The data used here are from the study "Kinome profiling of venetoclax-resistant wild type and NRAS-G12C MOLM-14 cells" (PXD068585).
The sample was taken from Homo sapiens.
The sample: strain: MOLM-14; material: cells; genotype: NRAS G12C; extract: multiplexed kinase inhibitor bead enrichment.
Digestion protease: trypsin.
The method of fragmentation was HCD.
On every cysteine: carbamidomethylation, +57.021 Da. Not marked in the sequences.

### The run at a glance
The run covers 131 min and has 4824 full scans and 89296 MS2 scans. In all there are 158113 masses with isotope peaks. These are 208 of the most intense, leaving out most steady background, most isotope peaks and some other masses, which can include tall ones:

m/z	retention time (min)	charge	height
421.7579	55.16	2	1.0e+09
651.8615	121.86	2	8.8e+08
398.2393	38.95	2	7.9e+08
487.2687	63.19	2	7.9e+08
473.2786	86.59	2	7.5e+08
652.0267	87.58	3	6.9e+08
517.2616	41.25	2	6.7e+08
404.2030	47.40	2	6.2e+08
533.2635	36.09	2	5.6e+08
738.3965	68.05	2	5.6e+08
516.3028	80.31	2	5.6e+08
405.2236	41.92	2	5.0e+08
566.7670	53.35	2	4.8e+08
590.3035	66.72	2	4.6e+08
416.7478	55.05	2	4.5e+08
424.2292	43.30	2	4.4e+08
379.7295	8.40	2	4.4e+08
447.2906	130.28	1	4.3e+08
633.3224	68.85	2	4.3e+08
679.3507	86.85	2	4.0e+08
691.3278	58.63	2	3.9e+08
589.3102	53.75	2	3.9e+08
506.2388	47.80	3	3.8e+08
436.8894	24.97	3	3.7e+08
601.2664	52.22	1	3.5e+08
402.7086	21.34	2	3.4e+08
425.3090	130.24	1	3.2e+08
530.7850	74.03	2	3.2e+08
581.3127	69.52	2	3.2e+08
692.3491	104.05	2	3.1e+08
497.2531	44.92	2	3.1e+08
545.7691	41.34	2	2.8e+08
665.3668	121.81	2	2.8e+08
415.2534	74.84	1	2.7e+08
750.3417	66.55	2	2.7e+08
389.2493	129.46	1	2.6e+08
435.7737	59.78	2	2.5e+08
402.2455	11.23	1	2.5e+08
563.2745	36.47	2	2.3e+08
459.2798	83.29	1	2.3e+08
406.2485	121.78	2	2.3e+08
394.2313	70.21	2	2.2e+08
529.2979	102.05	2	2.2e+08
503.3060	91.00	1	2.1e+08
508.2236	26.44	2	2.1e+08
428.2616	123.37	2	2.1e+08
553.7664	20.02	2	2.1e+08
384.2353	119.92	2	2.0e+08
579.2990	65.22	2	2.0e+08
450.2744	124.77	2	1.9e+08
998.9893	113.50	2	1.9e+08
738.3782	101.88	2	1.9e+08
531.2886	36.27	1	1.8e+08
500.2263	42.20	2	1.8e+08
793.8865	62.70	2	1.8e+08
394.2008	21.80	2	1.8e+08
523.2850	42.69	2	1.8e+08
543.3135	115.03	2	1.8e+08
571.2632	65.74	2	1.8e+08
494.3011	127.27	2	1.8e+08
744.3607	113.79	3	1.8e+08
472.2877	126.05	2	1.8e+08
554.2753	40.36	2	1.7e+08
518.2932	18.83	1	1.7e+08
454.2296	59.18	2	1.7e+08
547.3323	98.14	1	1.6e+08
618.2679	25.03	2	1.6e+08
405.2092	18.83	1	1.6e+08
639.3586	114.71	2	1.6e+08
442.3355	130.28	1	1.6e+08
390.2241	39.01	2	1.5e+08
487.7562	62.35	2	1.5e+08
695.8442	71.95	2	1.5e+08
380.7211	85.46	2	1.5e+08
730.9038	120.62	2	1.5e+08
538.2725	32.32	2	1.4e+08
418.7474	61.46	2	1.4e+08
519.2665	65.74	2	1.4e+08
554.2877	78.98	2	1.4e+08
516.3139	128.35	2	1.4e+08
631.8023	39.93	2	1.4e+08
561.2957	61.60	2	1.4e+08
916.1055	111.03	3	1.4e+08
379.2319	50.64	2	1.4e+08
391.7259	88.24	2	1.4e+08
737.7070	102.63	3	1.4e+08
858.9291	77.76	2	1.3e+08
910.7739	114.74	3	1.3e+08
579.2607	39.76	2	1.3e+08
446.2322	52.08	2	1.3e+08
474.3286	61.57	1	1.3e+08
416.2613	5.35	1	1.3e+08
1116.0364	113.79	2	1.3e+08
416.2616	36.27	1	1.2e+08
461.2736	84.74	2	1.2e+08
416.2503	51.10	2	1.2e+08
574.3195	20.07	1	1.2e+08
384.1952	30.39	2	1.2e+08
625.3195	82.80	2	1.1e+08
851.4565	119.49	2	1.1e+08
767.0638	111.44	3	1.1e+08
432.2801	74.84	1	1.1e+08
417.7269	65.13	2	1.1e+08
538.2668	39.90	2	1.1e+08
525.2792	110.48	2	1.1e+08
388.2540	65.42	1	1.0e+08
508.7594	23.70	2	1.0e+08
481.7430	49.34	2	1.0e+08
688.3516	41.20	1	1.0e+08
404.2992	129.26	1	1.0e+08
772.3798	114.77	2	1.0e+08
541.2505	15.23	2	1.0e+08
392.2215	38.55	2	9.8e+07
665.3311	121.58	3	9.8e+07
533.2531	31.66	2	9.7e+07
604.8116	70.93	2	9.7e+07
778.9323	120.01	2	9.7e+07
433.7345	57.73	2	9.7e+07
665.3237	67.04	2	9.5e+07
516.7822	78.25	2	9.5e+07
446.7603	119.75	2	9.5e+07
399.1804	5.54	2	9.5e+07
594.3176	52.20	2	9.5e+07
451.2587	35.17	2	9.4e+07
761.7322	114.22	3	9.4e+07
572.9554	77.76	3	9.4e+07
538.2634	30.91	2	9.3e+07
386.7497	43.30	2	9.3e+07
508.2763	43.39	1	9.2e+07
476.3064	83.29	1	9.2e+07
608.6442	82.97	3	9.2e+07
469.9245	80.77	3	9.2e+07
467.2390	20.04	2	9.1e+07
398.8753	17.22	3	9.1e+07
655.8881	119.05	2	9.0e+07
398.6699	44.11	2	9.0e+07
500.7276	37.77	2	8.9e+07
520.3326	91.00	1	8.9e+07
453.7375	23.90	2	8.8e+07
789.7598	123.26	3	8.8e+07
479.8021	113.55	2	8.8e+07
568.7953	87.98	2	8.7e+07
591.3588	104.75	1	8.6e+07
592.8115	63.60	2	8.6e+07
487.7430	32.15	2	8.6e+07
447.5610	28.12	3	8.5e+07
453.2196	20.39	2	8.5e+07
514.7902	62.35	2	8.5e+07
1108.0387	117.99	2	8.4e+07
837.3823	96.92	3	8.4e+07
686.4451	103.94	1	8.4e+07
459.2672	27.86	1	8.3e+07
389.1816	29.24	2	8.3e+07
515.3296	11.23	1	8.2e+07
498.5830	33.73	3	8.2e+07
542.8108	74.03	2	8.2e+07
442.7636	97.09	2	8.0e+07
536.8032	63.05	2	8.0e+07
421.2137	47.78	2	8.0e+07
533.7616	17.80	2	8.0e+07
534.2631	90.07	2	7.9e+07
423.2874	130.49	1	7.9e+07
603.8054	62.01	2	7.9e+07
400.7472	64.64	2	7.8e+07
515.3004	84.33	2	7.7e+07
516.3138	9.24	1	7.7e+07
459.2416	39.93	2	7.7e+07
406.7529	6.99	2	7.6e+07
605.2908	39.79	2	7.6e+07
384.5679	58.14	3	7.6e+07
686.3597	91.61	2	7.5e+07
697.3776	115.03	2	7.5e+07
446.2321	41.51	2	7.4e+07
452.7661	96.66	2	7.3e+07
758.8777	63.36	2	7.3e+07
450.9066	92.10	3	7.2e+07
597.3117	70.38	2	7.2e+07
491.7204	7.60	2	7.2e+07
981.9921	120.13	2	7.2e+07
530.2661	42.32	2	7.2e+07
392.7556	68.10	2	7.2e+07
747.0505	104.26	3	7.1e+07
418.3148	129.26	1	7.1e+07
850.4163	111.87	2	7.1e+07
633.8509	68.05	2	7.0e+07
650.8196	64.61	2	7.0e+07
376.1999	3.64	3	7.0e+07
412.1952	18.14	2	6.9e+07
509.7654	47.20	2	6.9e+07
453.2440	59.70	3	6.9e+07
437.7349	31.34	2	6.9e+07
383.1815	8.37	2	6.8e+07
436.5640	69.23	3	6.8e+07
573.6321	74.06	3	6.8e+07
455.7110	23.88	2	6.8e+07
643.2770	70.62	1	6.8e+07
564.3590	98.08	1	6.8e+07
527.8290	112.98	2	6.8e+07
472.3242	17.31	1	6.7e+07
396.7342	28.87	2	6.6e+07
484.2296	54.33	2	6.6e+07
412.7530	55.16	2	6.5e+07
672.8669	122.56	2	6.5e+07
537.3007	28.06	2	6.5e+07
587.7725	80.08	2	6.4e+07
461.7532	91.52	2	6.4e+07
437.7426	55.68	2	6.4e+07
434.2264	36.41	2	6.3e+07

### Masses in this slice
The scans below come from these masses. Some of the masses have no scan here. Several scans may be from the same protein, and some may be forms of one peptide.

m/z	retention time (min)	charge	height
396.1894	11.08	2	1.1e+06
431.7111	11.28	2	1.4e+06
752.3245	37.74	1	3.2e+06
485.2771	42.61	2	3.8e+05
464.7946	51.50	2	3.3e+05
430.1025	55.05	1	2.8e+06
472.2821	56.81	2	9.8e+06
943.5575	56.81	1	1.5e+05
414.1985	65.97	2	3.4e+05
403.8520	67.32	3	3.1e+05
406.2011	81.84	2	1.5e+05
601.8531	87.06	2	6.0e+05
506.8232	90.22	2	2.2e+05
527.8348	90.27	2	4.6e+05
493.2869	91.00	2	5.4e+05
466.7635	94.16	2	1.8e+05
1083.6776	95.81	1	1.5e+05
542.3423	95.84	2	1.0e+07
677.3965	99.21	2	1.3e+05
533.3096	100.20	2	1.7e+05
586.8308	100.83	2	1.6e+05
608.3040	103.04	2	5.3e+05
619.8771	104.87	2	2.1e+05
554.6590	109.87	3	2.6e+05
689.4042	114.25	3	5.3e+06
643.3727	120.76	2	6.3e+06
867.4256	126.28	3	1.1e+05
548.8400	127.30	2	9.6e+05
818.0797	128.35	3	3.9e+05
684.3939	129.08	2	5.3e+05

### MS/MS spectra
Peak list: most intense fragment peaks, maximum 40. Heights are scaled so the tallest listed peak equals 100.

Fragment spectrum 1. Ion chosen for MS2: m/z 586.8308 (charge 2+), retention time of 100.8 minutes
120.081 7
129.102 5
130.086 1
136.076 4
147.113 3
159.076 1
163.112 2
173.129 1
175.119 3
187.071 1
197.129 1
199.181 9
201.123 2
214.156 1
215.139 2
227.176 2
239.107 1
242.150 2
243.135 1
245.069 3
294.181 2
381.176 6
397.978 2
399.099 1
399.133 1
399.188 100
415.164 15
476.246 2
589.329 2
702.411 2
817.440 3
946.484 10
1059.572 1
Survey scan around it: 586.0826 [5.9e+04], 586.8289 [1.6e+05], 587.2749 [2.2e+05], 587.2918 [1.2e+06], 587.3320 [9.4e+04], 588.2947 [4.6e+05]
Peptide: IIEDLLEATR 99%
Source protein: Stalled ribosome sensor GCN1 (GCN1, Q92616)
Fragment annotation:
120.081 7 none
129.102 5 none
130.086 1 none
136.076 4 none
147.113 3 none
159.076 1 none
163.112 2 none
173.129 1 none
175.119 3 y(1)+
187.071 1 none
197.129 1 none
199.181 9 a(2)+
201.123 2 none
214.156 1 none
215.139 2 none
227.176 2 b(2)+
239.107 1 none
242.150 2 none
243.135 1 none
245.069 3 none
294.181 2 none
381.176 6 none
397.978 2 none
399.099 1 none
399.133 1 none
399.188 100 none
415.164 15 none
476.246 2 y(4)+
589.329 2 y(5)+
702.411 2 y(6)+
817.440 3 y(7)+
946.484 10 y(8)+
1059.572 1 y(9)+

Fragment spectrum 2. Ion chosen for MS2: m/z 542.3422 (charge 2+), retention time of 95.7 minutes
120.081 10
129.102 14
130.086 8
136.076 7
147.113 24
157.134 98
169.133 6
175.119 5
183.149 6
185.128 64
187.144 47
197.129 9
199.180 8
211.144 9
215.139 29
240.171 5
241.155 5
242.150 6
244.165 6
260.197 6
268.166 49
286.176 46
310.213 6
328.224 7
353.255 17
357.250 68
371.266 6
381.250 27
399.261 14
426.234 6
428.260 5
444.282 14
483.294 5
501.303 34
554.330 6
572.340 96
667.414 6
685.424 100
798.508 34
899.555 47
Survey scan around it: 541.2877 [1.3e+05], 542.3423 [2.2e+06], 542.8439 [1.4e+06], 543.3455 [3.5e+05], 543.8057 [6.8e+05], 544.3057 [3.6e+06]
Peptide: ALTLIAGSPLK 99%
Source protein: Cullin-associated NEDD8-dissociated protein 1 (CAND1, Q86VP6)
Fragment annotation:
120.081 10 none
129.102 14 y(1)-H2O+
130.086 8 y(1)-NH3+
136.076 7 none
147.113 24 y(1)+
157.134 98 a(2)+
169.133 6 none
175.119 5 none
183.149 6 internal PL-CO
185.128 64 b(2)+
187.144 47 internal LT-CO
197.129 9 internal LT-H2O
199.180 8 none
211.144 9 internal PL
215.139 29 internal LT
240.171 5 none
241.155 5 none
242.150 6 y(5)-H2O++
244.165 6 none
260.197 6 y(2)+
268.166 49 b(3)-H2O+
286.176 46 b(3)+
310.213 6 internal LTL-H2O
328.224 7 internal LTL
353.255 17 none
357.250 68 y(3)+
371.266 6 a(4)+
381.250 27 b(4)-H2O+
399.261 14 b(4)+
426.234 6 none
428.260 5 none
444.282 14 y(4)+
483.294 5 y(5)-H2O+
501.303 34 y(5)+
554.330 6 y(6)-H2O+
572.340 96 y(6)+
667.414 6 y(7)-H2O+
685.424 100 y(7)+
798.508 34 y(8)+
899.555 47 y(9)+

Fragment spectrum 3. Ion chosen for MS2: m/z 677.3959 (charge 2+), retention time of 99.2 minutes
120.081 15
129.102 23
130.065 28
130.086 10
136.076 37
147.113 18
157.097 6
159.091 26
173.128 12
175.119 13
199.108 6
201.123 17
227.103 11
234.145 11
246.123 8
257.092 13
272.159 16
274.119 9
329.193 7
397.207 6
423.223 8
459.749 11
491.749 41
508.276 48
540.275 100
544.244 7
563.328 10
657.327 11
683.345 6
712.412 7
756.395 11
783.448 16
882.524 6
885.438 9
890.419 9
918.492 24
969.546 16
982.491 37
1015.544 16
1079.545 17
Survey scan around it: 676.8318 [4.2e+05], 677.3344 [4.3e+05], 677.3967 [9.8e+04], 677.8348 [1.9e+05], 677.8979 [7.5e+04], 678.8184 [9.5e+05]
Peptide: SLALSVAVNVAPGR 99%
Source protein: Stalled ribosome sensor GCN1 (GCN1, Q92616)
Fragment annotation:
120.081 15 none
129.102 23 none
130.065 28 none
130.086 10 none
136.076 37 none
147.113 18 none
157.097 6 none
159.091 26 none
173.128 12 a(2)+
175.119 13 y(1)+
199.108 6 none
201.123 17 b(2)+
227.103 11 none
234.145 11 none
246.123 8 none
257.092 13 none
272.159 16 b(3)+
274.119 9 none
329.193 7 y(3)+
397.207 6 none
423.223 8 none
459.749 11 none
491.749 41 none
508.276 48 none
540.275 100 none
544.244 7 none
563.328 10 none
657.327 11 none
683.345 6 none
712.412 7 y(7)+
756.395 11 none
783.448 16 y(8)+
882.524 6 y(9)+
885.438 9 none
890.419 9 none
918.492 24 none
969.546 16 y(10)+
982.491 37 none
1015.544 16 none
1079.545 17 none
Probably co-isolated: WSPPEVLM(ox)YSK/2 at m/z 676.83, with y(1)+ 147.113, y(2)+ 234.145, b(2)+ 274.119, y(3)+ 397.207, y(4)+ 544.244, y(5)+ 657.327, y(6)+ 756.395, y(7)+ 885.438, y(8)+ 982.491, y(9)+ 1079.545

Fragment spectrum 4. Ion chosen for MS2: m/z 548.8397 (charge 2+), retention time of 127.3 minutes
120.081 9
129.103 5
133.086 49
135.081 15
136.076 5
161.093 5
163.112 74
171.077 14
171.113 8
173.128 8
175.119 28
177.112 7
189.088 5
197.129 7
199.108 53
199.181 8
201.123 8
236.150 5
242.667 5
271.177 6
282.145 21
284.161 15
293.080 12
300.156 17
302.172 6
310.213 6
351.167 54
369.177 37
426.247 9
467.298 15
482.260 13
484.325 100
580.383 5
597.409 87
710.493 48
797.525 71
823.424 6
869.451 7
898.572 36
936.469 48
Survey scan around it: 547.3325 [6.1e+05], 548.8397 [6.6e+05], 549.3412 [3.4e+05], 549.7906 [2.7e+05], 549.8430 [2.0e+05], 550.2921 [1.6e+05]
Peptide: (ac)-GVTSILPVLR 85%
Source protein: Stalled ribosome sensor GCN1 (GCN1, Q92616)
Fragment annotation:
120.081 9 none
129.103 5 none
133.086 49 none
135.081 15 none
136.076 5 none
161.093 5 internal TS-CO
163.112 74 none
171.077 14 internal TS-H2O
171.113 8 a(2)+
173.128 8 internal VT-CO
175.119 28 y(1)+
177.112 7 none
189.088 5 internal TS
197.129 7 internal PV
199.108 53 b(2)+
199.181 8 none
201.123 8 internal VT
236.150 5 none
242.667 5 none
271.177 6 y(2)-NH3+
282.145 21 b(3)-H2O+
284.161 15 internal TSI-H2O
293.080 12 none
300.156 17 b(3)+
302.172 6 internal TSI
310.213 6 internal LPV
351.167 54 none
369.177 37 b(4)-H2O+
426.247 9 none
467.298 15 y(4)-NH3+
482.260 13 b(5)-H2O+
484.325 100 y(4)+
580.383 5 y(5)-NH3+
597.409 87 y(5)+
710.493 48 y(6)+
797.525 71 y(7)+
823.424 6 none
869.451 7 none
898.572 36 y(8)+
936.469 48 none

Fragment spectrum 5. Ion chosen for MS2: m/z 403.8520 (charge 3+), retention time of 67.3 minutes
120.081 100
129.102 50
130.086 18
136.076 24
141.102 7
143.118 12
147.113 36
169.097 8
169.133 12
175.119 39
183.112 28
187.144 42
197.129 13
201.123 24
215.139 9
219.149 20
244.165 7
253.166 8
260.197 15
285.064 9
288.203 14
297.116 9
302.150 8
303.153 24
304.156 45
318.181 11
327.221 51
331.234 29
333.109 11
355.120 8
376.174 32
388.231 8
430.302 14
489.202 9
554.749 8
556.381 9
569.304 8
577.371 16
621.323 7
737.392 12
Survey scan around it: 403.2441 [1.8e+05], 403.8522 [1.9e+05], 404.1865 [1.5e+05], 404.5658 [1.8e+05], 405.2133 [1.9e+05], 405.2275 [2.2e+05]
Peptide: TLEDPDLNVR and a calcium ion in place of two protons (+37.947 Da), position not fixed by the fragments 90%
Source protein: Cullin-associated NEDD8-dissociated protein 1 (CAND1, Q86VP6)
Fragment annotation:
120.081 100 none
129.102 50 none
130.086 18 none
136.076 24 none
141.102 7 none
143.118 12 none
147.113 36 none
169.097 8 none
169.133 12 none
175.119 39 y(1)+
183.112 28 none
187.144 42 a(2)+
197.129 13 b(2)-H2O+
201.123 24 none
215.139 9 b(2)+
219.149 20 none
244.165 7 none
253.166 8 none
260.197 15 none
285.064 9 none
288.203 14 none
297.116 9 none
302.150 8 none
303.153 24 none
304.156 45 none
318.181 11 none
327.221 51 none
331.234 29 none
333.109 11 none
355.120 8 none
376.174 32 y(6)++
388.231 8 y(3)+
430.302 14 none
489.202 9 y(8)-H2O++
554.749 8 y(9)++
556.381 9 none
569.304 8 none
577.371 16 none
621.323 7 none
737.392 12 none

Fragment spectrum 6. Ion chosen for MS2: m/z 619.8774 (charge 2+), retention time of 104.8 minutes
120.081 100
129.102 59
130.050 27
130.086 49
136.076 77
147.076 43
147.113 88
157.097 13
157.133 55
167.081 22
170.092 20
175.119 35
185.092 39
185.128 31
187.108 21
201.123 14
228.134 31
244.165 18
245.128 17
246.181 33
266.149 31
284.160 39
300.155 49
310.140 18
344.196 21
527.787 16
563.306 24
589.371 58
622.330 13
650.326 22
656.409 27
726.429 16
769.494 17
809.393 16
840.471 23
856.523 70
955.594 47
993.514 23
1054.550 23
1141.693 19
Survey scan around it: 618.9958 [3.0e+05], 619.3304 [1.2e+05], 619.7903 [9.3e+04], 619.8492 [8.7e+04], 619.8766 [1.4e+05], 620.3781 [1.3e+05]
Peptide: PSVVSITGPLIR 99%
Source protein: Stalled ribosome sensor GCN1 (GCN1, Q92616)
Fragment annotation:
120.081 100 none
129.102 59 none
130.050 27 none
130.086 49 none
136.076 77 none
147.076 43 none
147.113 88 none
157.097 13 a(2)+
157.133 55 none
167.081 22 b(2)-H2O+
170.092 20 none
175.119 35 y(1)+
185.092 39 b(2)+
185.128 31 none
187.108 21 none
201.123 14 none
228.134 31 none
244.165 18 none
245.128 17 none
246.181 33 none
266.149 31 b(3)-H2O+
284.160 39 b(3)+
300.155 49 none
310.140 18 none
344.196 21 none
527.787 16 none
563.306 24 none
589.371 58 none
622.330 13 none
650.326 22 none
656.409 27 y(6)+
726.429 16 none
769.494 17 y(7)+
809.393 16 none
840.471 23 none
856.523 70 y(8)+
955.594 47 y(9)+
993.514 23 none
1054.550 23 none
1141.693 19 y(11)+

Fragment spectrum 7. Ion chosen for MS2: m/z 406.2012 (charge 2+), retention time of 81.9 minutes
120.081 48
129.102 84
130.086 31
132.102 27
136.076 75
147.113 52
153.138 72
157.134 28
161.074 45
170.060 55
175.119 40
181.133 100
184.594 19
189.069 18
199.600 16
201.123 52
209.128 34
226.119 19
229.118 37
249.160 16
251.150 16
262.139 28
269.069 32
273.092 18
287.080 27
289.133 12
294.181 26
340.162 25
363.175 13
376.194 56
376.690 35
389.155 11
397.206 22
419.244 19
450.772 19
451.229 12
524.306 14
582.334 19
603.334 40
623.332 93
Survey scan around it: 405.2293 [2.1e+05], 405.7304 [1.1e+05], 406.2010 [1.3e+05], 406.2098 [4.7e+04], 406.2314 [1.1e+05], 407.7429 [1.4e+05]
Peptide: GMGFLMR 65%
Source protein: Stalled ribosome sensor GCN1 (GCN1, Q92616), if the peptide is right
Fragment annotation:
120.081 48 immonium F
129.102 84 none
130.086 31 none
132.102 27 none
136.076 75 none
147.113 52 none
153.138 72 none
157.134 28 none
161.074 45 a(2)+
170.060 55 none
175.119 40 y(1)+
181.133 100 none
184.594 19 none
189.069 18 b(2)+
199.600 16 none
201.123 52 none
209.128 34 none
226.119 19 none
229.118 37 none
249.160 16 none
251.150 16 none
262.139 28 none
269.069 32 none
273.092 18 none
287.080 27 none
289.133 12 y(2)-NH3+
294.181 26 none
340.162 25 none
363.175 13 none
376.194 56 none
376.690 35 none
389.155 11 none
397.206 22 none
419.244 19 y(3)+
450.772 19 none
451.229 12 none
524.306 14 none
582.334 19 none
603.334 40 none
623.332 93 y(5)+

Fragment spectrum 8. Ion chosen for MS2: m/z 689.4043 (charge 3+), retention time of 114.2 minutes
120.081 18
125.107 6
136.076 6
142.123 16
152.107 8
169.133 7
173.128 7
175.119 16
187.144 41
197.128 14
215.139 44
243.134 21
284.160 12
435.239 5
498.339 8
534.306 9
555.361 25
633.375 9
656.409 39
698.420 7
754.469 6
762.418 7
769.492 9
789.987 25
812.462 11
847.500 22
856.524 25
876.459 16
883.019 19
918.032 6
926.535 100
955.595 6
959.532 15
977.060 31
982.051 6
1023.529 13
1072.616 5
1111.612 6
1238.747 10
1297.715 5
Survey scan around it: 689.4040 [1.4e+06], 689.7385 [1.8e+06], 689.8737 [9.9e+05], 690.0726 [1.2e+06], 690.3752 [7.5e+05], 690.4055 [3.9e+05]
Compared with scan 6, this peptide measures about 827.45 Da heavier. The peaks in common include scan 6's y(1)+, y(6)+, y(7)+, y(8)+ and y(9)+. Moved by the same mass: that scan's b(3)+ to 1111.612 (b(11)+ here).
Peptide: LTSADALRPSVVSITGPLIR 99%
Source protein: Stalled ribosome sensor GCN1 (GCN1, Q92616)
Fragment annotation:
120.081 18 none
125.107 6 none
136.076 6 none
142.123 16 none
152.107 8 none
169.133 7 none
173.128 7 none
175.119 16 y(1)+
187.144 41 a(2)+
197.128 14 b(2)-H2O+
215.139 44 b(2)+
243.134 21 none
284.160 12 b(3)-H2O+
435.239 5 none
498.339 8 y(4)+
534.306 9 none
555.361 25 y(5)+
633.375 9 none
656.409 39 y(6)+
698.420 7 none
754.469 6 y(14)++
762.418 7 none
769.492 9 y(7)+
789.987 25 y(15)++
812.462 11 none
847.500 22 y(16)++
856.524 25 y(8)+
876.459 16 none
883.019 19 y(17)++
918.032 6 none
926.535 100 y(18)++
955.595 6 y(9)+
959.532 15 none
977.060 31 y(19)++
982.051 6 none
1023.529 13 none
1072.616 5 none
1111.612 6 b(11)+
1238.747 10 y(12)+
1297.715 5 b(13)+
Probably co-isolated: ELLFNEVVIM(ox)R/2 at m/z 689.87, with b(2)+ 243.134, y(3)+ 435.239, y(4)+ 534.306, y(5)+ 633.375, y(6)+ 762.418, y(7)+ 876.459, y(8)+ 1023.529

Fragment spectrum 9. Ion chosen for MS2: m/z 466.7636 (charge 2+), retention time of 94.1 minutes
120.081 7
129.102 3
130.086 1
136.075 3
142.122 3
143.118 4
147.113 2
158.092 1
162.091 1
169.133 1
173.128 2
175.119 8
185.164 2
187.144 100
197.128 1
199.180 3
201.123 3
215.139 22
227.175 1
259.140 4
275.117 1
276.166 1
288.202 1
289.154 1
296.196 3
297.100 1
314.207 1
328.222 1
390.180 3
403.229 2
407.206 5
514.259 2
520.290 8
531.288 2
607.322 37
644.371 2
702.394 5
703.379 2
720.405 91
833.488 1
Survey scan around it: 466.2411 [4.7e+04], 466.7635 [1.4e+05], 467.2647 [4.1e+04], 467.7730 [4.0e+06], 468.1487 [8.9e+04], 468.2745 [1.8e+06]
Peptide: (ac)-FVIQGAGAK 40%
Source protein: Stalled ribosome sensor GCN1 (GCN1, Q92616), if the peptide is right
Fragment annotation:
120.081 7 immonium F
129.102 3 y(1)-H2O+
130.086 1 y(1)-NH3+
136.075 3 none
142.122 3 none
143.118 4 none
147.113 2 y(1)+
158.092 1 none
162.091 1 a(1)+
169.133 1 none
173.128 2 none
175.119 8 none
185.164 2 none
187.144 100 none
197.128 1 none
199.180 3 none
201.123 3 y(2)-NH3+
215.139 22 none
227.175 1 none
259.140 4 none
275.117 1 none
276.166 1 none
288.202 1 none
289.154 1 b(2)+
296.196 3 none
297.100 1 none
314.207 1 none
328.222 1 none
390.180 3 none
403.229 2 y(5)+
407.206 5 none
514.259 2 y(6)-NH3+
520.290 8 none
531.288 2 y(6)+
607.322 37 none
644.371 2 y(7)+
702.394 5 none
703.379 2 none
720.405 91 none
833.488 1 none

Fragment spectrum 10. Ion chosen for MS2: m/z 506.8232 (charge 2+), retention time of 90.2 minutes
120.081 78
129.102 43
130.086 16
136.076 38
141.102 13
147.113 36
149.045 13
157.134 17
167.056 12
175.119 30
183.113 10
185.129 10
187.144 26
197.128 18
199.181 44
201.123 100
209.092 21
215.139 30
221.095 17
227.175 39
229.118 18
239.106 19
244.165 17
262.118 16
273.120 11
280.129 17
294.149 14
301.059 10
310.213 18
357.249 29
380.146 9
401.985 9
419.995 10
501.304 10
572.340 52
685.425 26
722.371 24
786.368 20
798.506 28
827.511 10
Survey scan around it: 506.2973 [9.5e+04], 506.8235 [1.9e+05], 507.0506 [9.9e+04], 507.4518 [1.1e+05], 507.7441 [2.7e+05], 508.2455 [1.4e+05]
Compared with scan 2, the neutral mass is about 71.04 Da lighter. Recurring here: that scan's y(1)+, y(3)+, y(5)+, y(6)+, y(7)+ and y(8)+. Shifted by that mass: scan 2's b(3)+ to 215.139 (b(2)+ here).
Peptide: LTLIAGSPLK 99%
Source protein: Cullin-associated NEDD8-dissociated protein 1 (CAND1, Q86VP6)
Fragment annotation:
120.081 78 none
129.102 43 y(1)-H2O+
130.086 16 y(1)-NH3+
136.076 38 none
141.102 13 none
147.113 36 y(1)+
149.045 13 none
157.134 17 none
167.056 12 none
175.119 30 none
183.113 10 none
185.129 10 none
187.144 26 a(2)+
197.128 18 b(2)-H2O+
199.181 44 none
201.123 100 none
209.092 21 none
215.139 30 b(2)+
221.095 17 none
227.175 39 none
229.118 18 none
239.106 19 none
244.165 17 none
262.118 16 none
273.120 11 none
280.129 17 none
294.149 14 none
301.059 10 none
310.213 18 b(3)-H2O+
357.249 29 y(3)+
380.146 9 none
401.985 9 none
419.995 10 none
501.304 10 y(5)+
572.340 52 y(6)+
685.425 26 y(7)+
722.371 24 none
786.368 20 none
798.506 28 y(8)+
827.511 10 none

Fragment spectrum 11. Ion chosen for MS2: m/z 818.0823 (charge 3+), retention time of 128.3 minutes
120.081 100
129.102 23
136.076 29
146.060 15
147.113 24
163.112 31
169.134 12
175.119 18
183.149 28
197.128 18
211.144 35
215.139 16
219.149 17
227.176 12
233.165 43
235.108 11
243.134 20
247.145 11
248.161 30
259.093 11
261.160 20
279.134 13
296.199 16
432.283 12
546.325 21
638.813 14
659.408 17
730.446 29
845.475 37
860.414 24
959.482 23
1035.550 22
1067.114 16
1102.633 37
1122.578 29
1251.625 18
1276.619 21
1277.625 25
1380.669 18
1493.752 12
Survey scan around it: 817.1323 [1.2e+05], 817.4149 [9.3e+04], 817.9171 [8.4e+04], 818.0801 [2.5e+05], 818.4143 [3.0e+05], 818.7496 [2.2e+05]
Peptide: LFNDSSPVVLEESW(kyn)DALNAITK 90%
Source protein: Stalled ribosome sensor GCN1 (GCN1, Q92616)
Fragment annotation:
120.081 100 immonium F
129.102 23 y(1)-H2O+
136.076 29 none
146.060 15 none
147.113 24 y(1)+
163.112 31 none
169.134 12 internal PV-CO
175.119 18 none
183.149 28 none
197.128 18 internal PV
211.144 35 none
215.139 16 internal IT
219.149 17 none
227.176 12 none
233.165 43 a(2)+
235.108 11 none
243.134 20 internal LE
247.145 11 none
248.161 30 y(2)+
259.093 11 internal EE
261.160 20 b(2)+
279.134 13 none
296.199 16 internal PVV
432.283 12 y(4)+
546.325 21 y(5)+
638.813 14 none
659.408 17 y(6)+
730.446 29 y(7)+
845.475 37 y(8)+
860.414 24 b(8)+
959.482 23 b(9)+
1035.550 22 y(9)+
1067.114 16 none
1102.633 37 none
1122.578 29 y(10)+
1251.625 18 y(11)+
1276.619 21 none
1277.625 25 none
1380.669 18 y(12)+
1493.752 12 y(13)+

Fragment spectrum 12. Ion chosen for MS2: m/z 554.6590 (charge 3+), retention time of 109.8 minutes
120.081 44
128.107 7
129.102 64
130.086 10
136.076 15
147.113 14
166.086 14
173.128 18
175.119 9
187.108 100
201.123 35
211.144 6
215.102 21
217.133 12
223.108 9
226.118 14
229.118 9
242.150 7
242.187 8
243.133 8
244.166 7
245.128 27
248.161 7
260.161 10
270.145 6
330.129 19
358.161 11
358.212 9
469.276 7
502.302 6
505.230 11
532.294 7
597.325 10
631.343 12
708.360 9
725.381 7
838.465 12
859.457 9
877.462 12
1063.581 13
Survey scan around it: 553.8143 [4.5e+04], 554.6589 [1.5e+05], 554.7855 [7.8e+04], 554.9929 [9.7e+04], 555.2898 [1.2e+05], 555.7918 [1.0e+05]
Peptide: LKPFLPQLQTTFTK 99%
Source protein: Stalled ribosome sensor GCN1 (GCN1, Q92616)
Fragment annotation:
120.081 44 immonium F
128.107 7 none
129.102 64 y(1)-H2O+
130.086 10 y(1)-NH3+
136.076 15 none
147.113 14 y(1)+
166.086 14 none
173.128 18 none
175.119 9 none
187.108 100 none
201.123 35 none
211.144 6 none
215.102 21 none
217.133 12 none
223.108 9 none
226.118 14 none
229.118 9 none
242.150 7 none
242.187 8 b(2)+
243.133 8 none
244.166 7 none
245.128 27 none
248.161 7 y(2)+
260.161 10 none
270.145 6 none
330.129 19 none
358.161 11 none
358.212 9 internal PFL
469.276 7 none
502.302 6 none
505.230 11 none
532.294 7 y(9)++
597.325 10 y(5)+
631.343 12 none
708.360 9 y(6)-NH3+
725.381 7 y(6)+
838.465 12 y(7)+
859.457 9 none
877.462 12 none
1063.581 13 y(9)+

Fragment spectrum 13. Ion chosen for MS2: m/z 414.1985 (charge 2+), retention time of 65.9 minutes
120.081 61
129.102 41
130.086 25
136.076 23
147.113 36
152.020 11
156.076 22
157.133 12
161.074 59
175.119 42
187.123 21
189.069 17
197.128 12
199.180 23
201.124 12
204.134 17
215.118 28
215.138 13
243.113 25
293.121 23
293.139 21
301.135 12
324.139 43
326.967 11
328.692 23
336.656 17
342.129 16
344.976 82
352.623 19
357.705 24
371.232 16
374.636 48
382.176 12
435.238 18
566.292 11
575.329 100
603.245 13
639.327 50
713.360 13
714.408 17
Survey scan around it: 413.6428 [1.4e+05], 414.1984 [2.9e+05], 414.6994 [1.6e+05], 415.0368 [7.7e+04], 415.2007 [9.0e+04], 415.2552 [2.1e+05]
Peptide: GMGFLM(ox)R 95%
Source protein: Stalled ribosome sensor GCN1 (GCN1, Q92616)
Fragment annotation:
120.081 61 immonium F
129.102 41 none
130.086 25 none
136.076 23 none
147.113 36 none
152.020 11 none
156.076 22 none
157.133 12 none
161.074 59 a(2)+
175.119 42 y(1)+
187.123 21 none
189.069 17 b(2)+
197.128 12 none
199.180 23 none
201.124 12 none
204.134 17 none
215.118 28 none
215.138 13 none
243.113 25 none
293.121 23 none
293.139 21 none
301.135 12 none
324.139 43 none
326.967 11 none
328.692 23 none
336.656 17 none
342.129 16 none
344.976 82 none
352.623 19 none
357.705 24 none
371.232 16 none
374.636 48 none
382.176 12 none
435.238 18 y(3)+
566.292 11 none
575.329 100 y(5)-CH4SO+
603.245 13 none
639.327 50 y(5)+
713.360 13 none
714.408 17 none

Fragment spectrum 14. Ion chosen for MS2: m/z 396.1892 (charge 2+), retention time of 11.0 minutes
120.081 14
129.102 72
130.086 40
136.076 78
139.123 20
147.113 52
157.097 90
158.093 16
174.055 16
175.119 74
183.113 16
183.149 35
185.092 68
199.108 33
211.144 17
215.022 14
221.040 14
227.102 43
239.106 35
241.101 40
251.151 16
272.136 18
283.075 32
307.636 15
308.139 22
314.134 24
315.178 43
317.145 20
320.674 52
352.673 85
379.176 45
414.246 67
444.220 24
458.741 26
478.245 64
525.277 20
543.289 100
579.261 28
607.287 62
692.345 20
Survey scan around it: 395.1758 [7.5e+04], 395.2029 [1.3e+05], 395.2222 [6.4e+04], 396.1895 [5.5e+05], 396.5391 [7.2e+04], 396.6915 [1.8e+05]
Peptide: SPEVGM(ox)R 99%
Source protein: Stalled ribosome sensor GCN1 (GCN1, Q92616)
Fragment annotation:
120.081 14 none
129.102 72 none
130.086 40 none
136.076 78 none
139.123 20 none
147.113 52 none
157.097 90 a(2)+
158.093 16 y(1)-NH3+
174.055 16 none
175.119 74 y(1)+
183.113 16 none
183.149 35 none
185.092 68 b(2)+
199.108 33 none
211.144 17 none
215.022 14 none
221.040 14 none
227.102 43 none
239.106 35 none
241.101 40 none
251.151 16 none
272.136 18 none
283.075 32 none
307.636 15 none
308.139 22 none
314.134 24 b(3)+
315.178 43 y(3)-CH4SO+
317.145 20 none
320.674 52 y(6)-CH4SO++
352.673 85 y(6)++
379.176 45 y(3)+
414.246 67 y(4)-CH4SO+
444.220 24 none
458.741 26 none
478.245 64 y(4)+
525.277 20 none
543.289 100 y(5)-CH4SO+
579.261 28 none
607.287 62 y(5)+
692.345 20 none

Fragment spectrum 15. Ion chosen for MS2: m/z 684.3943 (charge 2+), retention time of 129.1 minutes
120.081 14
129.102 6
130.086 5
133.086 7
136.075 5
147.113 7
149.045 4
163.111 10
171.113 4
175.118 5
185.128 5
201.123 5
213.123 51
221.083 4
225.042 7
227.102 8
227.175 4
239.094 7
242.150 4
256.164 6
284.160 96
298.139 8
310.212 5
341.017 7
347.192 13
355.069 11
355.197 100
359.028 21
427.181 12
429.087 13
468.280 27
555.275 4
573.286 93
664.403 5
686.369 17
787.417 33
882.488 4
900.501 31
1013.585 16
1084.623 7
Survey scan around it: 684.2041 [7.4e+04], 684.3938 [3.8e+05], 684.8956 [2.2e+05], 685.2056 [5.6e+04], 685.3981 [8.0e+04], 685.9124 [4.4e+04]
Peptide: (ac)-AVAALLTIPEAEK 90%
Source protein: Cullin-associated NEDD8-dissociated protein 1 (CAND1, Q86VP6)
Fragment annotation:
120.081 14 none
129.102 6 y(1)-H2O+
130.086 5 y(1)-NH3+
133.086 7 none
136.075 5 none
147.113 7 y(1)+
149.045 4 none
163.111 10 none
171.113 4 internal VA
175.118 5 none
185.128 5 a(2)+
201.123 5 none
213.123 51 b(2)+
221.083 4 none
225.042 7 none
227.102 8 internal PE
227.175 4 internal LL
239.094 7 none
242.150 4 internal VAA
256.164 6 a(3)+
284.160 96 b(3)+
298.139 8 internal PEA
310.212 5 none
341.017 7 none
347.192 13 y(3)+
355.069 11 none
355.197 100 b(4)+
359.028 21 none
427.181 12 internal PEAE
429.087 13 none
468.280 27 b(5)+
555.275 4 y(5)-H2O+
573.286 93 y(5)+
664.403 5 b(7)-H2O+
686.369 17 y(6)+
787.417 33 y(7)+
882.488 4 y(8)-H2O+
900.501 31 y(8)+
1013.585 16 y(9)+
1084.623 7 y(10)+

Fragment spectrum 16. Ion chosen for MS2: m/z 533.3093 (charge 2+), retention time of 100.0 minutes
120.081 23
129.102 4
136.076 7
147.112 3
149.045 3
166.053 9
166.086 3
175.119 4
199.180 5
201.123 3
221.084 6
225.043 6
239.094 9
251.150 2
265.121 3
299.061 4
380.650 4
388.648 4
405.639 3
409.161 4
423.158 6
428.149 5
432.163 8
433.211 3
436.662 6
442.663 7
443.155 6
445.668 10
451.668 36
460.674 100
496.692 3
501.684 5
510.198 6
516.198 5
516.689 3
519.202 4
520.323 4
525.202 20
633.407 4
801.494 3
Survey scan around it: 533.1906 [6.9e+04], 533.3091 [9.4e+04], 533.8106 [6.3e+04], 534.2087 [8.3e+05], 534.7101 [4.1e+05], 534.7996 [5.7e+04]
Peptide: HLGVILPAVM(ox) 70%
Source protein: Stalled ribosome sensor GCN1 (GCN1, Q92616), if the peptide is right
Fragment annotation:
120.081 23 none
129.102 4 none
136.076 7 none
147.112 3 none
149.045 3 none
166.053 9 y(1)+
166.086 3 none
175.119 4 none
199.180 5 none
201.123 3 y(2)-CH4SO+
221.084 6 none
225.043 6 none
239.094 9 none
251.150 2 b(2)+
265.121 3 y(2)+
299.061 4 none
380.650 4 none
388.648 4 none
405.639 3 none
409.161 4 none
423.158 6 none
428.149 5 none
432.163 8 none
433.211 3 y(4)+
436.662 6 none
442.663 7 none
443.155 6 none
445.668 10 none
451.668 36 none
460.674 100 none
496.692 3 none
501.684 5 none
510.198 6 none
516.198 5 none
516.689 3 none
519.202 4 none
520.323 4 b(5)+
525.202 20 none
633.407 4 b(6)+
801.494 3 b(8)+

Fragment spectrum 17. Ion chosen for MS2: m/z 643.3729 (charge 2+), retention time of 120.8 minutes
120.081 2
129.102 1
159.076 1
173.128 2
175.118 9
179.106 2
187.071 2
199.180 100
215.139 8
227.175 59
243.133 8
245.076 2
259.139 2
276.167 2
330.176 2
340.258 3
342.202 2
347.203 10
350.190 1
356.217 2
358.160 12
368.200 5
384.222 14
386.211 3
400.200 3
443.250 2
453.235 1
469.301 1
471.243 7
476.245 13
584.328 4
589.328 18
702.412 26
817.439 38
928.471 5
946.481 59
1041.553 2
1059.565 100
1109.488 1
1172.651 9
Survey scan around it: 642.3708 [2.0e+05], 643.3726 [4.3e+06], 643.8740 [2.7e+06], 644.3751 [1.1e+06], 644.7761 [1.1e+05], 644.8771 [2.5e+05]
Relative to scan 1, the neutral mass is about 113.08 Da heavier. Recurring here: scan 1's b(2)+, y(1)+, y(4)+, y(5)+, y(6)+, y(7)+, y(8)+ and y(9)+.
Peptide: IIIEDLLEATR 99%
Source protein: Stalled ribosome sensor GCN1 (GCN1, Q92616)
Fragment annotation:
120.081 2 none
129.102 1 none
159.076 1 none
173.128 2 none
175.118 9 y(1)+
179.106 2 none
187.071 2 none
199.180 100 a(2)+
215.139 8 internal IE-CO
227.175 59 b(2)+
243.133 8 internal IE
245.076 2 internal ED
259.139 2 y(2)-NH3+
276.167 2 y(2)+
330.176 2 y(3)-NH3+
340.258 3 b(3)+
342.202 2 internal DLL
347.203 10 y(3)+
350.190 1 none
356.217 2 internal IIE
358.160 12 internal IED
368.200 5 none
384.222 14 none
386.211 3 none
400.200 3 none
443.250 2 none
453.235 1 none
469.301 1 b(4)+
471.243 7 internal IIED
476.245 13 y(4)+
584.328 4 b(5)+
589.328 18 y(5)+
702.412 26 y(6)+
817.439 38 y(7)+
928.471 5 y(8)-H2O+
946.481 59 y(8)+
1041.553 2 y(9)-H2O+
1059.565 100 y(9)+
1109.488 1 none
1172.651 9 y(10)+

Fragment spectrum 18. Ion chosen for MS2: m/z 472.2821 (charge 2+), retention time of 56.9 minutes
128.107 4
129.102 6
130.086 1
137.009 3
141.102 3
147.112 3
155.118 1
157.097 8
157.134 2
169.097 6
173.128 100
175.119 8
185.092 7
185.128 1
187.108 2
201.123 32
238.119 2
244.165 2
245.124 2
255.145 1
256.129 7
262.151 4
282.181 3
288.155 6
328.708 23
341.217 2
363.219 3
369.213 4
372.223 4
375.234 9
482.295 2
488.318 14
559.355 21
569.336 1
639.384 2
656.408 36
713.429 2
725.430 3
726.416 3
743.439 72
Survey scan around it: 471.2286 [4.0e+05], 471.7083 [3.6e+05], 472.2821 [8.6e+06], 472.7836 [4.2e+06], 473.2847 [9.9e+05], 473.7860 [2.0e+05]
Peptide: TVSPALISR 99%
Source protein: Cullin-associated NEDD8-dissociated protein 1 (CAND1, Q86VP6)
Fragment annotation:
128.107 4 none
129.102 6 none
130.086 1 none
137.009 3 none
141.102 3 internal PA-CO
147.112 3 none
155.118 1 none
157.097 8 internal SP-CO
157.134 2 internal AL-CO
169.097 6 internal PA
173.128 100 a(2)+
175.119 8 y(1)+
185.092 7 internal SP
185.128 1 internal AL
187.108 2 internal VS
201.123 32 b(2)+
238.119 2 internal SPA-H2O
244.165 2 none
245.124 2 y(2)-NH3+
255.145 1 none
256.129 7 internal SPA
262.151 4 y(2)+
282.181 3 internal PAL
288.155 6 b(3)+
328.708 23 y(6)++
341.217 2 none
363.219 3 y(7)-H2O++
369.213 4 internal SPAL
372.223 4 y(7)++
375.234 9 y(3)+
482.295 2 internal PALIS
488.318 14 y(4)+
559.355 21 y(5)+
569.336 1 none
639.384 2 y(6)-NH3+
656.408 36 y(6)+
713.429 2 none
725.430 3 y(7)-H2O+
726.416 3 y(7)-NH3+
743.439 72 y(7)+

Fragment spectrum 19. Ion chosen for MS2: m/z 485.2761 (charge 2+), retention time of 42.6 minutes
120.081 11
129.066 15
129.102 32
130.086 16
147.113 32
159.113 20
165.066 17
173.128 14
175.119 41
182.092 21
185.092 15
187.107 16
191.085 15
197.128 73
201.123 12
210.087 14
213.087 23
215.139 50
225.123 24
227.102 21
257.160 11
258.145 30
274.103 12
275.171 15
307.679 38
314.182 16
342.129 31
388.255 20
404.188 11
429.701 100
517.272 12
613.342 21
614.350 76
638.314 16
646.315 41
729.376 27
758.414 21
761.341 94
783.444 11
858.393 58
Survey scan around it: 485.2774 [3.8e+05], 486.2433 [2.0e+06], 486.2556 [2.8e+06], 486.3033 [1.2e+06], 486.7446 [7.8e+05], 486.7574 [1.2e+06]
Peptide: SVAVNVAPGR 35%
Source protein: Stalled ribosome sensor GCN1 (GCN1, Q92616), if the peptide is right
Fragment annotation:
120.081 11 none
129.066 15 none
129.102 32 none
130.086 16 none
147.113 32 none
159.113 20 a(2)+
165.066 17 none
173.128 14 none
175.119 41 y(1)+
182.092 21 none
185.092 15 none
187.107 16 b(2)+
191.085 15 none
197.128 73 none
201.123 12 none
210.087 14 none
213.087 23 none
215.139 50 none
225.123 24 none
227.102 21 none
257.160 11 none
258.145 30 b(3)+
274.103 12 none
275.171 15 none
307.679 38 none
314.182 16 none
342.129 31 none
388.255 20 none
404.188 11 none
429.701 100 none
517.272 12 none
613.342 21 y(6)+
614.350 76 none
638.314 16 none
646.315 41 none
729.376 27 none
758.414 21 none
761.341 94 none
783.444 11 y(8)+
858.393 58 none

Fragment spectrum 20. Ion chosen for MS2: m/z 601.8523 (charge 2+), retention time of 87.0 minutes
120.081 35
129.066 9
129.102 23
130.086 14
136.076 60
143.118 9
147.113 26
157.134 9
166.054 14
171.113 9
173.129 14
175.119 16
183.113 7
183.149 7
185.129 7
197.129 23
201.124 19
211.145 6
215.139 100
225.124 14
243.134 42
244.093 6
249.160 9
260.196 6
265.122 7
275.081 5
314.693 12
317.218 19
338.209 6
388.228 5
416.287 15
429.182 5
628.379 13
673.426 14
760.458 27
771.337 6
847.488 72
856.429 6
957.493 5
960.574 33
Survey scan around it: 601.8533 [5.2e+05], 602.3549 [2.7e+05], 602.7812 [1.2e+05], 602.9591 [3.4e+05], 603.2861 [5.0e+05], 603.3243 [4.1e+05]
Peptide: EIISSASVVGLK 99%
Source protein: Cullin-associated NEDD8-dissociated protein 1 (CAND1, Q86VP6)
Fragment annotation:
120.081 35 none
129.066 9 none
129.102 23 y(1)-H2O+
130.086 14 y(1)-NH3+
136.076 60 none
143.118 9 internal GL-CO
147.113 26 y(1)+
157.134 9 none
166.054 14 none
171.113 9 internal GL
173.129 14 internal IS-CO
175.119 16 none
183.113 7 internal IS-H2O
183.149 7 none
185.129 7 none
197.129 23 none
201.124 19 internal IS
211.145 6 none
215.139 100 a(2)+
225.124 14 b(2)-H2O+
243.134 42 b(2)+
244.093 6 none
249.160 9 none
260.196 6 y(2)+
265.122 7 none
275.081 5 none
314.693 12 none
317.218 19 y(3)+
338.209 6 b(3)-H2O+
388.228 5 none
416.287 15 y(4)+
429.182 5 none
628.379 13 none
673.426 14 y(7)+
760.458 27 y(8)+
771.337 6 none
847.488 72 y(9)+
856.429 6 none
957.493 5 none
960.574 33 y(10)+

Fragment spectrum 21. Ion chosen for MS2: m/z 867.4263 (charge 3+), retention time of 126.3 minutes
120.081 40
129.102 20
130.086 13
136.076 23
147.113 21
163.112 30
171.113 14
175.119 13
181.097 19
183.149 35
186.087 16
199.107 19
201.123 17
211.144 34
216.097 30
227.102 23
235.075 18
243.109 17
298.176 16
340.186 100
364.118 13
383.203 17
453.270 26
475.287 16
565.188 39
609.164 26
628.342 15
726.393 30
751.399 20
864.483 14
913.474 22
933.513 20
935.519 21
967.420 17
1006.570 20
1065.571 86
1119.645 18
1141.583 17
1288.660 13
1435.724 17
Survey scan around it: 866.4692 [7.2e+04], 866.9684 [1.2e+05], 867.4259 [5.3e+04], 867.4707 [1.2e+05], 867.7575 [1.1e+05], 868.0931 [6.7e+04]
Peptide: M(ox)SEFQSQISSNPELAAIFESIQK 90%
Source protein: Cullin-associated NEDD8-dissociated protein 1 (CAND1, Q86VP6)
Fragment annotation:
120.081 40 immonium F
129.102 20 y(1)-H2O+
130.086 13 y(1)-NH3+
136.076 23 none
147.113 21 y(1)+
163.112 30 none
171.113 14 none
175.119 13 none
181.097 19 none
183.149 35 none
186.087 16 none
199.107 19 none
201.123 17 none
211.144 34 none
216.097 30 none
227.102 23 none
235.075 18 b(2)+
243.109 17 none
298.176 16 none
340.186 100 internal PEL
364.118 13 b(3)+
383.203 17 none
453.270 26 none
475.287 16 y(4)+
565.188 39 none
609.164 26 none
628.342 15 none
726.393 30 none
751.399 20 y(6)+
864.483 14 y(7)+
913.474 22 none
933.513 20 none
935.519 21 y(8)+
967.420 17 b(8)+
1006.570 20 none
1065.571 86 none
1119.645 18 y(10)+
1141.583 17 none
1288.660 13 none
1435.724 17 none

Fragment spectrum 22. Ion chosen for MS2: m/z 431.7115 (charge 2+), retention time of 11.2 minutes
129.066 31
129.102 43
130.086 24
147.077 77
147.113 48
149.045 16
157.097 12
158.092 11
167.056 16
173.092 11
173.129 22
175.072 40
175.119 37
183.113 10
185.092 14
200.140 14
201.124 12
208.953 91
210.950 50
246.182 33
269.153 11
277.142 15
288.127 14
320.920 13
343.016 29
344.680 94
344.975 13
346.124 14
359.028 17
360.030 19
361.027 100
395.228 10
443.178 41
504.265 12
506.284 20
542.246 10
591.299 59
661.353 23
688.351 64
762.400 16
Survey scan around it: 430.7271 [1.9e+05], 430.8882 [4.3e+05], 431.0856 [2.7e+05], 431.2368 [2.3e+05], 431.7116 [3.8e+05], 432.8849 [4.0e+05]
Peptide: SSPSEEVK 99%
Source protein: Cullin-associated NEDD8-dissociated protein 1 (CAND1, Q86VP6)
Fragment annotation:
129.066 31 none
129.102 43 y(1)-H2O+
130.086 24 y(1)-NH3+
147.077 77 a(2)+
147.113 48 y(1)+
149.045 16 none
157.097 12 none
158.092 11 none
167.056 16 none
173.092 11 none
173.129 22 none
175.072 40 b(2)+
175.119 37 none
183.113 10 none
185.092 14 none
200.140 14 none
201.124 12 none
208.953 91 none
210.950 50 none
246.182 33 y(2)+
269.153 11 none
277.142 15 none
288.127 14 none
320.920 13 none
343.016 29 none
344.680 94 y(6)++
344.975 13 none
346.124 14 internal SEE
359.028 17 none
360.030 19 none
361.027 100 none
395.228 10 none
443.178 41 internal PSEE
504.265 12 y(4)+
506.284 20 none
542.246 10 internal PSEEV
591.299 59 y(5)+
661.353 23 none
688.351 64 y(6)+
762.400 16 none

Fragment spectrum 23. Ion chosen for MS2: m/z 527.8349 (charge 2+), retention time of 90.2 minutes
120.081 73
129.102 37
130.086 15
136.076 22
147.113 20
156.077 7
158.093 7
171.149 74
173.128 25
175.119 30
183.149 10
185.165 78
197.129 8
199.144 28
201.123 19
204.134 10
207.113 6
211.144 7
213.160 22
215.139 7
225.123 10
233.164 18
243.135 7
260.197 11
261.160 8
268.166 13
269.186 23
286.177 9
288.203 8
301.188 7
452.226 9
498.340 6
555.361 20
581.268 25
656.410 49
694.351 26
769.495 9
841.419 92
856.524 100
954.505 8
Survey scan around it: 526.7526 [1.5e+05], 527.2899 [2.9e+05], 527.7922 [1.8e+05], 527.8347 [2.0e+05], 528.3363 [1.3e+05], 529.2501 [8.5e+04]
Against scan 6, the neutral mass is about 184.09 Da lighter. Shared peaks include that scan's y(1)+, y(6)+, y(7)+ and y(8)+.
Peptide: VVSITGPLIR 99%
Source protein: Stalled ribosome sensor GCN1 (GCN1, Q92616)
Fragment annotation:
120.081 73 none
129.102 37 none
130.086 15 none
136.076 22 none
147.113 20 none
156.077 7 none
158.093 7 y(1)-NH3+
171.149 74 a(2)+
173.128 25 none
175.119 30 y(1)+
183.149 10 none
185.165 78 none
197.129 8 none
199.144 28 b(2)+
201.123 19 none
204.134 10 none
207.113 6 none
211.144 7 none
213.160 22 none
215.139 7 none
225.123 10 none
233.164 18 none
243.135 7 none
260.197 11 none
261.160 8 none
268.166 13 b(3)-H2O+
269.186 23 none
286.177 9 b(3)+
288.203 8 y(2)+
301.188 7 none
452.226 9 none
498.340 6 y(4)+
555.361 20 y(5)+
581.268 25 none
656.410 49 y(6)+
694.351 26 none
769.495 9 y(7)+
841.419 92 none
856.524 100 y(8)+
954.505 8 none

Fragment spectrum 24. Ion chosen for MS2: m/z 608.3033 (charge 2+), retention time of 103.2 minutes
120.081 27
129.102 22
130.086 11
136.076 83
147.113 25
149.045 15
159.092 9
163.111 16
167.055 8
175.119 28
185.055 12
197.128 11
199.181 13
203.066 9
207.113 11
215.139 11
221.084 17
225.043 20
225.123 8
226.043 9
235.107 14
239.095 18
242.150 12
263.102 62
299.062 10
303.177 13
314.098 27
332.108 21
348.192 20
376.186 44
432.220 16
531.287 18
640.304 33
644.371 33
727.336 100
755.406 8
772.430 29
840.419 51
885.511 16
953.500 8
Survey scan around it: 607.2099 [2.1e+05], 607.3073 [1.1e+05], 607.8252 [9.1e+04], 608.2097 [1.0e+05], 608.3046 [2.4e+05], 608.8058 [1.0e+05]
Peptide: (ac)-GYLISGSSYAR 85%
Source protein: Cullin-associated NEDD8-dissociated protein 1 (CAND1, Q86VP6)
Fragment annotation:
120.081 27 none
129.102 22 none
130.086 11 none
136.076 83 immonium Y
147.113 25 none
149.045 15 none
159.092 9 none
163.111 16 none
167.055 8 none
175.119 28 y(1)+
185.055 12 none
197.128 11 none
199.181 13 none
203.066 9 none
207.113 11 none
215.139 11 none
221.084 17 none
225.043 20 none
225.123 8 none
226.043 9 none
235.107 14 a(2)+
239.095 18 none
242.150 12 none
263.102 62 b(2)+
299.062 10 none
303.177 13 none
314.098 27 none
332.108 21 none
348.192 20 a(3)+
376.186 44 b(3)+
432.220 16 none
531.287 18 none
640.304 33 y(6)+
644.371 33 none
727.336 100 y(7)+
755.406 8 none
772.430 29 none
840.419 51 y(8)+
885.511 16 none
953.500 8 y(9)+

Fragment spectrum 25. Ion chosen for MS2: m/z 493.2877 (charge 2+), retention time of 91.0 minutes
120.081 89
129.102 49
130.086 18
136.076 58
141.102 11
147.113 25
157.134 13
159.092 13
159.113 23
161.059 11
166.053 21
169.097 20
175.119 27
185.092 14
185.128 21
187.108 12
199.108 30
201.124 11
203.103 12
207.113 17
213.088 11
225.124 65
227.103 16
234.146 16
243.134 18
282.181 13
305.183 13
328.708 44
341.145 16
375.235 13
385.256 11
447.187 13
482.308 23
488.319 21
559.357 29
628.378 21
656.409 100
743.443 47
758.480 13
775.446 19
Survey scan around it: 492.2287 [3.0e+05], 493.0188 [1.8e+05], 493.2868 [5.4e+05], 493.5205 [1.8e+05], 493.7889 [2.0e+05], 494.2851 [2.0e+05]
Against scan 18, the neutral mass is about 42.01 Da heavier. The peaks in common include scan 18's y(1)+, y(3)+, y(4)+, y(5)+, y(6)+, y(6)++ and y(7)+. Moved by the same mass: scan 18's b(2)+ to 243.134.
Peptide: (ac)-TVSPALISR 85%
Source protein: Cullin-associated NEDD8-dissociated protein 1 (CAND1, Q86VP6)
Fragment annotation:
120.081 89 none
129.102 49 none
130.086 18 none
136.076 58 none
141.102 11 none
147.113 25 none
157.134 13 none
159.092 13 none
159.113 23 none
161.059 11 none
166.053 21 none
169.097 20 none
175.119 27 y(1)+
185.092 14 none
185.128 21 none
187.108 12 none
199.108 30 none
201.124 11 none
203.103 12 none
207.113 17 none
213.088 11 none
225.124 65 b(2)-H2O+
227.103 16 none
234.146 16 none
243.134 18 b(2)+
282.181 13 internal PAL
305.183 13 none
328.708 44 y(6)++
341.145 16 none
375.235 13 y(3)+
385.256 11 none
447.187 13 none
482.308 23 none
488.319 21 y(4)+
559.357 29 y(5)+
628.378 21 none
656.409 100 y(6)+
743.443 47 y(7)+
758.480 13 none
775.446 19 none

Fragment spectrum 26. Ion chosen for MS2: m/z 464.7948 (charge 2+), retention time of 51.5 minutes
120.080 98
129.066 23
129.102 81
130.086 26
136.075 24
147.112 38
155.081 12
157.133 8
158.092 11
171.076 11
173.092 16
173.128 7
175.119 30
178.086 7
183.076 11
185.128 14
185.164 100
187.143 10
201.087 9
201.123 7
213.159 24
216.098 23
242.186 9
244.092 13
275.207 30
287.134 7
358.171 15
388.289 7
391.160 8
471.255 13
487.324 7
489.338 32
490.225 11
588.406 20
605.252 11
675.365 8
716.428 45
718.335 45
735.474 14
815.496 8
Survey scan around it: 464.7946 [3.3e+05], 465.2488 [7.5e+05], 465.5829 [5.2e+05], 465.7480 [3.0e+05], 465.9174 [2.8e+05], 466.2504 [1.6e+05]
Peptide: LVTQQLVK 98%
Source protein: Cullin-associated NEDD8-dissociated protein 1 (CAND1, Q86VP6)
Fragment annotation:
120.080 98 none
129.066 23 none
129.102 81 y(1)-H2O+
130.086 26 y(1)-NH3+
136.075 24 none
147.112 38 y(1)+
155.081 12 none
157.133 8 none
158.092 11 none
171.076 11 none
173.092 16 none
173.128 7 none
175.119 30 none
178.086 7 none
183.076 11 none
185.128 14 none
185.164 100 a(2)+
187.143 10 none
201.087 9 none
201.123 7 none
213.159 24 b(2)+
216.098 23 none
242.186 9 none
244.092 13 none
275.207 30 none
287.134 7 none
358.171 15 internal TQQ
388.289 7 none
391.160 8 none
471.255 13 internal TQQL
487.324 7 y(4)+
489.338 32 none
490.225 11 none
588.406 20 none
605.252 11 none
675.365 8 none
716.428 45 y(6)+
718.335 45 none
735.474 14 none
815.496 8 y(7)+

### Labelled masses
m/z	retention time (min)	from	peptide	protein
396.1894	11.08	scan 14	SPEVGM(ox)R	GCN1
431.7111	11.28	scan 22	SSPSEEVK	CAND1
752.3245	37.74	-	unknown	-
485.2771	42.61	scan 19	SVAVNVAPGR (only a guess)	GCN1, if the peptide is right
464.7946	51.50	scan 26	LVTQQLVK	CAND1
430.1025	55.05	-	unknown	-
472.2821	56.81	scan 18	TVSPALISR	CAND1
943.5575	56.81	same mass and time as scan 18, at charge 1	TVSPALISR	CAND1
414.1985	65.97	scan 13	GMGFLM(ox)R	GCN1
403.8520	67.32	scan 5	TLEDPDLNVR with a calcium ion in place of two protons (+37.947 Da) (unlocalised)	CAND1
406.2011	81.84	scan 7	GMGFLMR (uncertain)	GCN1, if the peptide is right
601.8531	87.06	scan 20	EIISSASVVGLK	CAND1
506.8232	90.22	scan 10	LTLIAGSPLK	CAND1
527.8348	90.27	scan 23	VVSITGPLIR	GCN1
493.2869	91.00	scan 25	(ac)-TVSPALISR	CAND1
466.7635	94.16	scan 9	(ac)-FVIQGAGAK (only a guess)	GCN1, if the peptide is right
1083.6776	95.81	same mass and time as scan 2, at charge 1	ALTLIAGSPLK	CAND1
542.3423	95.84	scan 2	ALTLIAGSPLK	CAND1
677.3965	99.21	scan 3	SLALSVAVNVAPGR	GCN1
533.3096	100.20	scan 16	HLGVILPAVM(ox) (uncertain)	GCN1, if the peptide is right
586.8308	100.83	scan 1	IIEDLLEATR	GCN1
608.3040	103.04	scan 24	(ac)-GYLISGSSYAR	CAND1
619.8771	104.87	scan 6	PSVVSITGPLIR	GCN1
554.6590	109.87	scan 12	LKPFLPQLQTTFTK	GCN1
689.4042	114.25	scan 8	LTSADALRPSVVSITGPLIR	GCN1
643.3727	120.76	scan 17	IIIEDLLEATR	GCN1
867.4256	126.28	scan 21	M(ox)SEFQSQISSNPELAAIFESIQK	CAND1
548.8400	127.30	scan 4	(ac)-GVTSILPVLR	GCN1
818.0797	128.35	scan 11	LFNDSSPVVLEESW(kyn)DALNAITK	GCN1
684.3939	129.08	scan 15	(ac)-AVAALLTIPEAEK	CAND1

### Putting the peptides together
- Scans 1, 3, 4, 6, 8, 11, 12, 13, 14, 17 and 23: 11 peptides of Stalled ribosome sensor GCN1 (GCN1, Q92616). These scans cover residues 2151-2168, 2200-2221, 2260-2269, 2293-2312, 2341-2354, 2486-2499 and 2531-2537 of its 2671 residues. Scans 7, 9, 16 and 19 may belong here too.
- Scans 2, 5, 10, 15, 18, 20, 21, 22, 24, 25 and 26: 10 peptides of Cullin-associated NEDD8-dissociated protein 1 (CAND1, Q86VP6). These scans cover residues 374-382, 541-548, 631-641, 866-873, 915-926, 972-982, 1014-1023, 1179-1191 and 1195-1217 of its 1230 residues.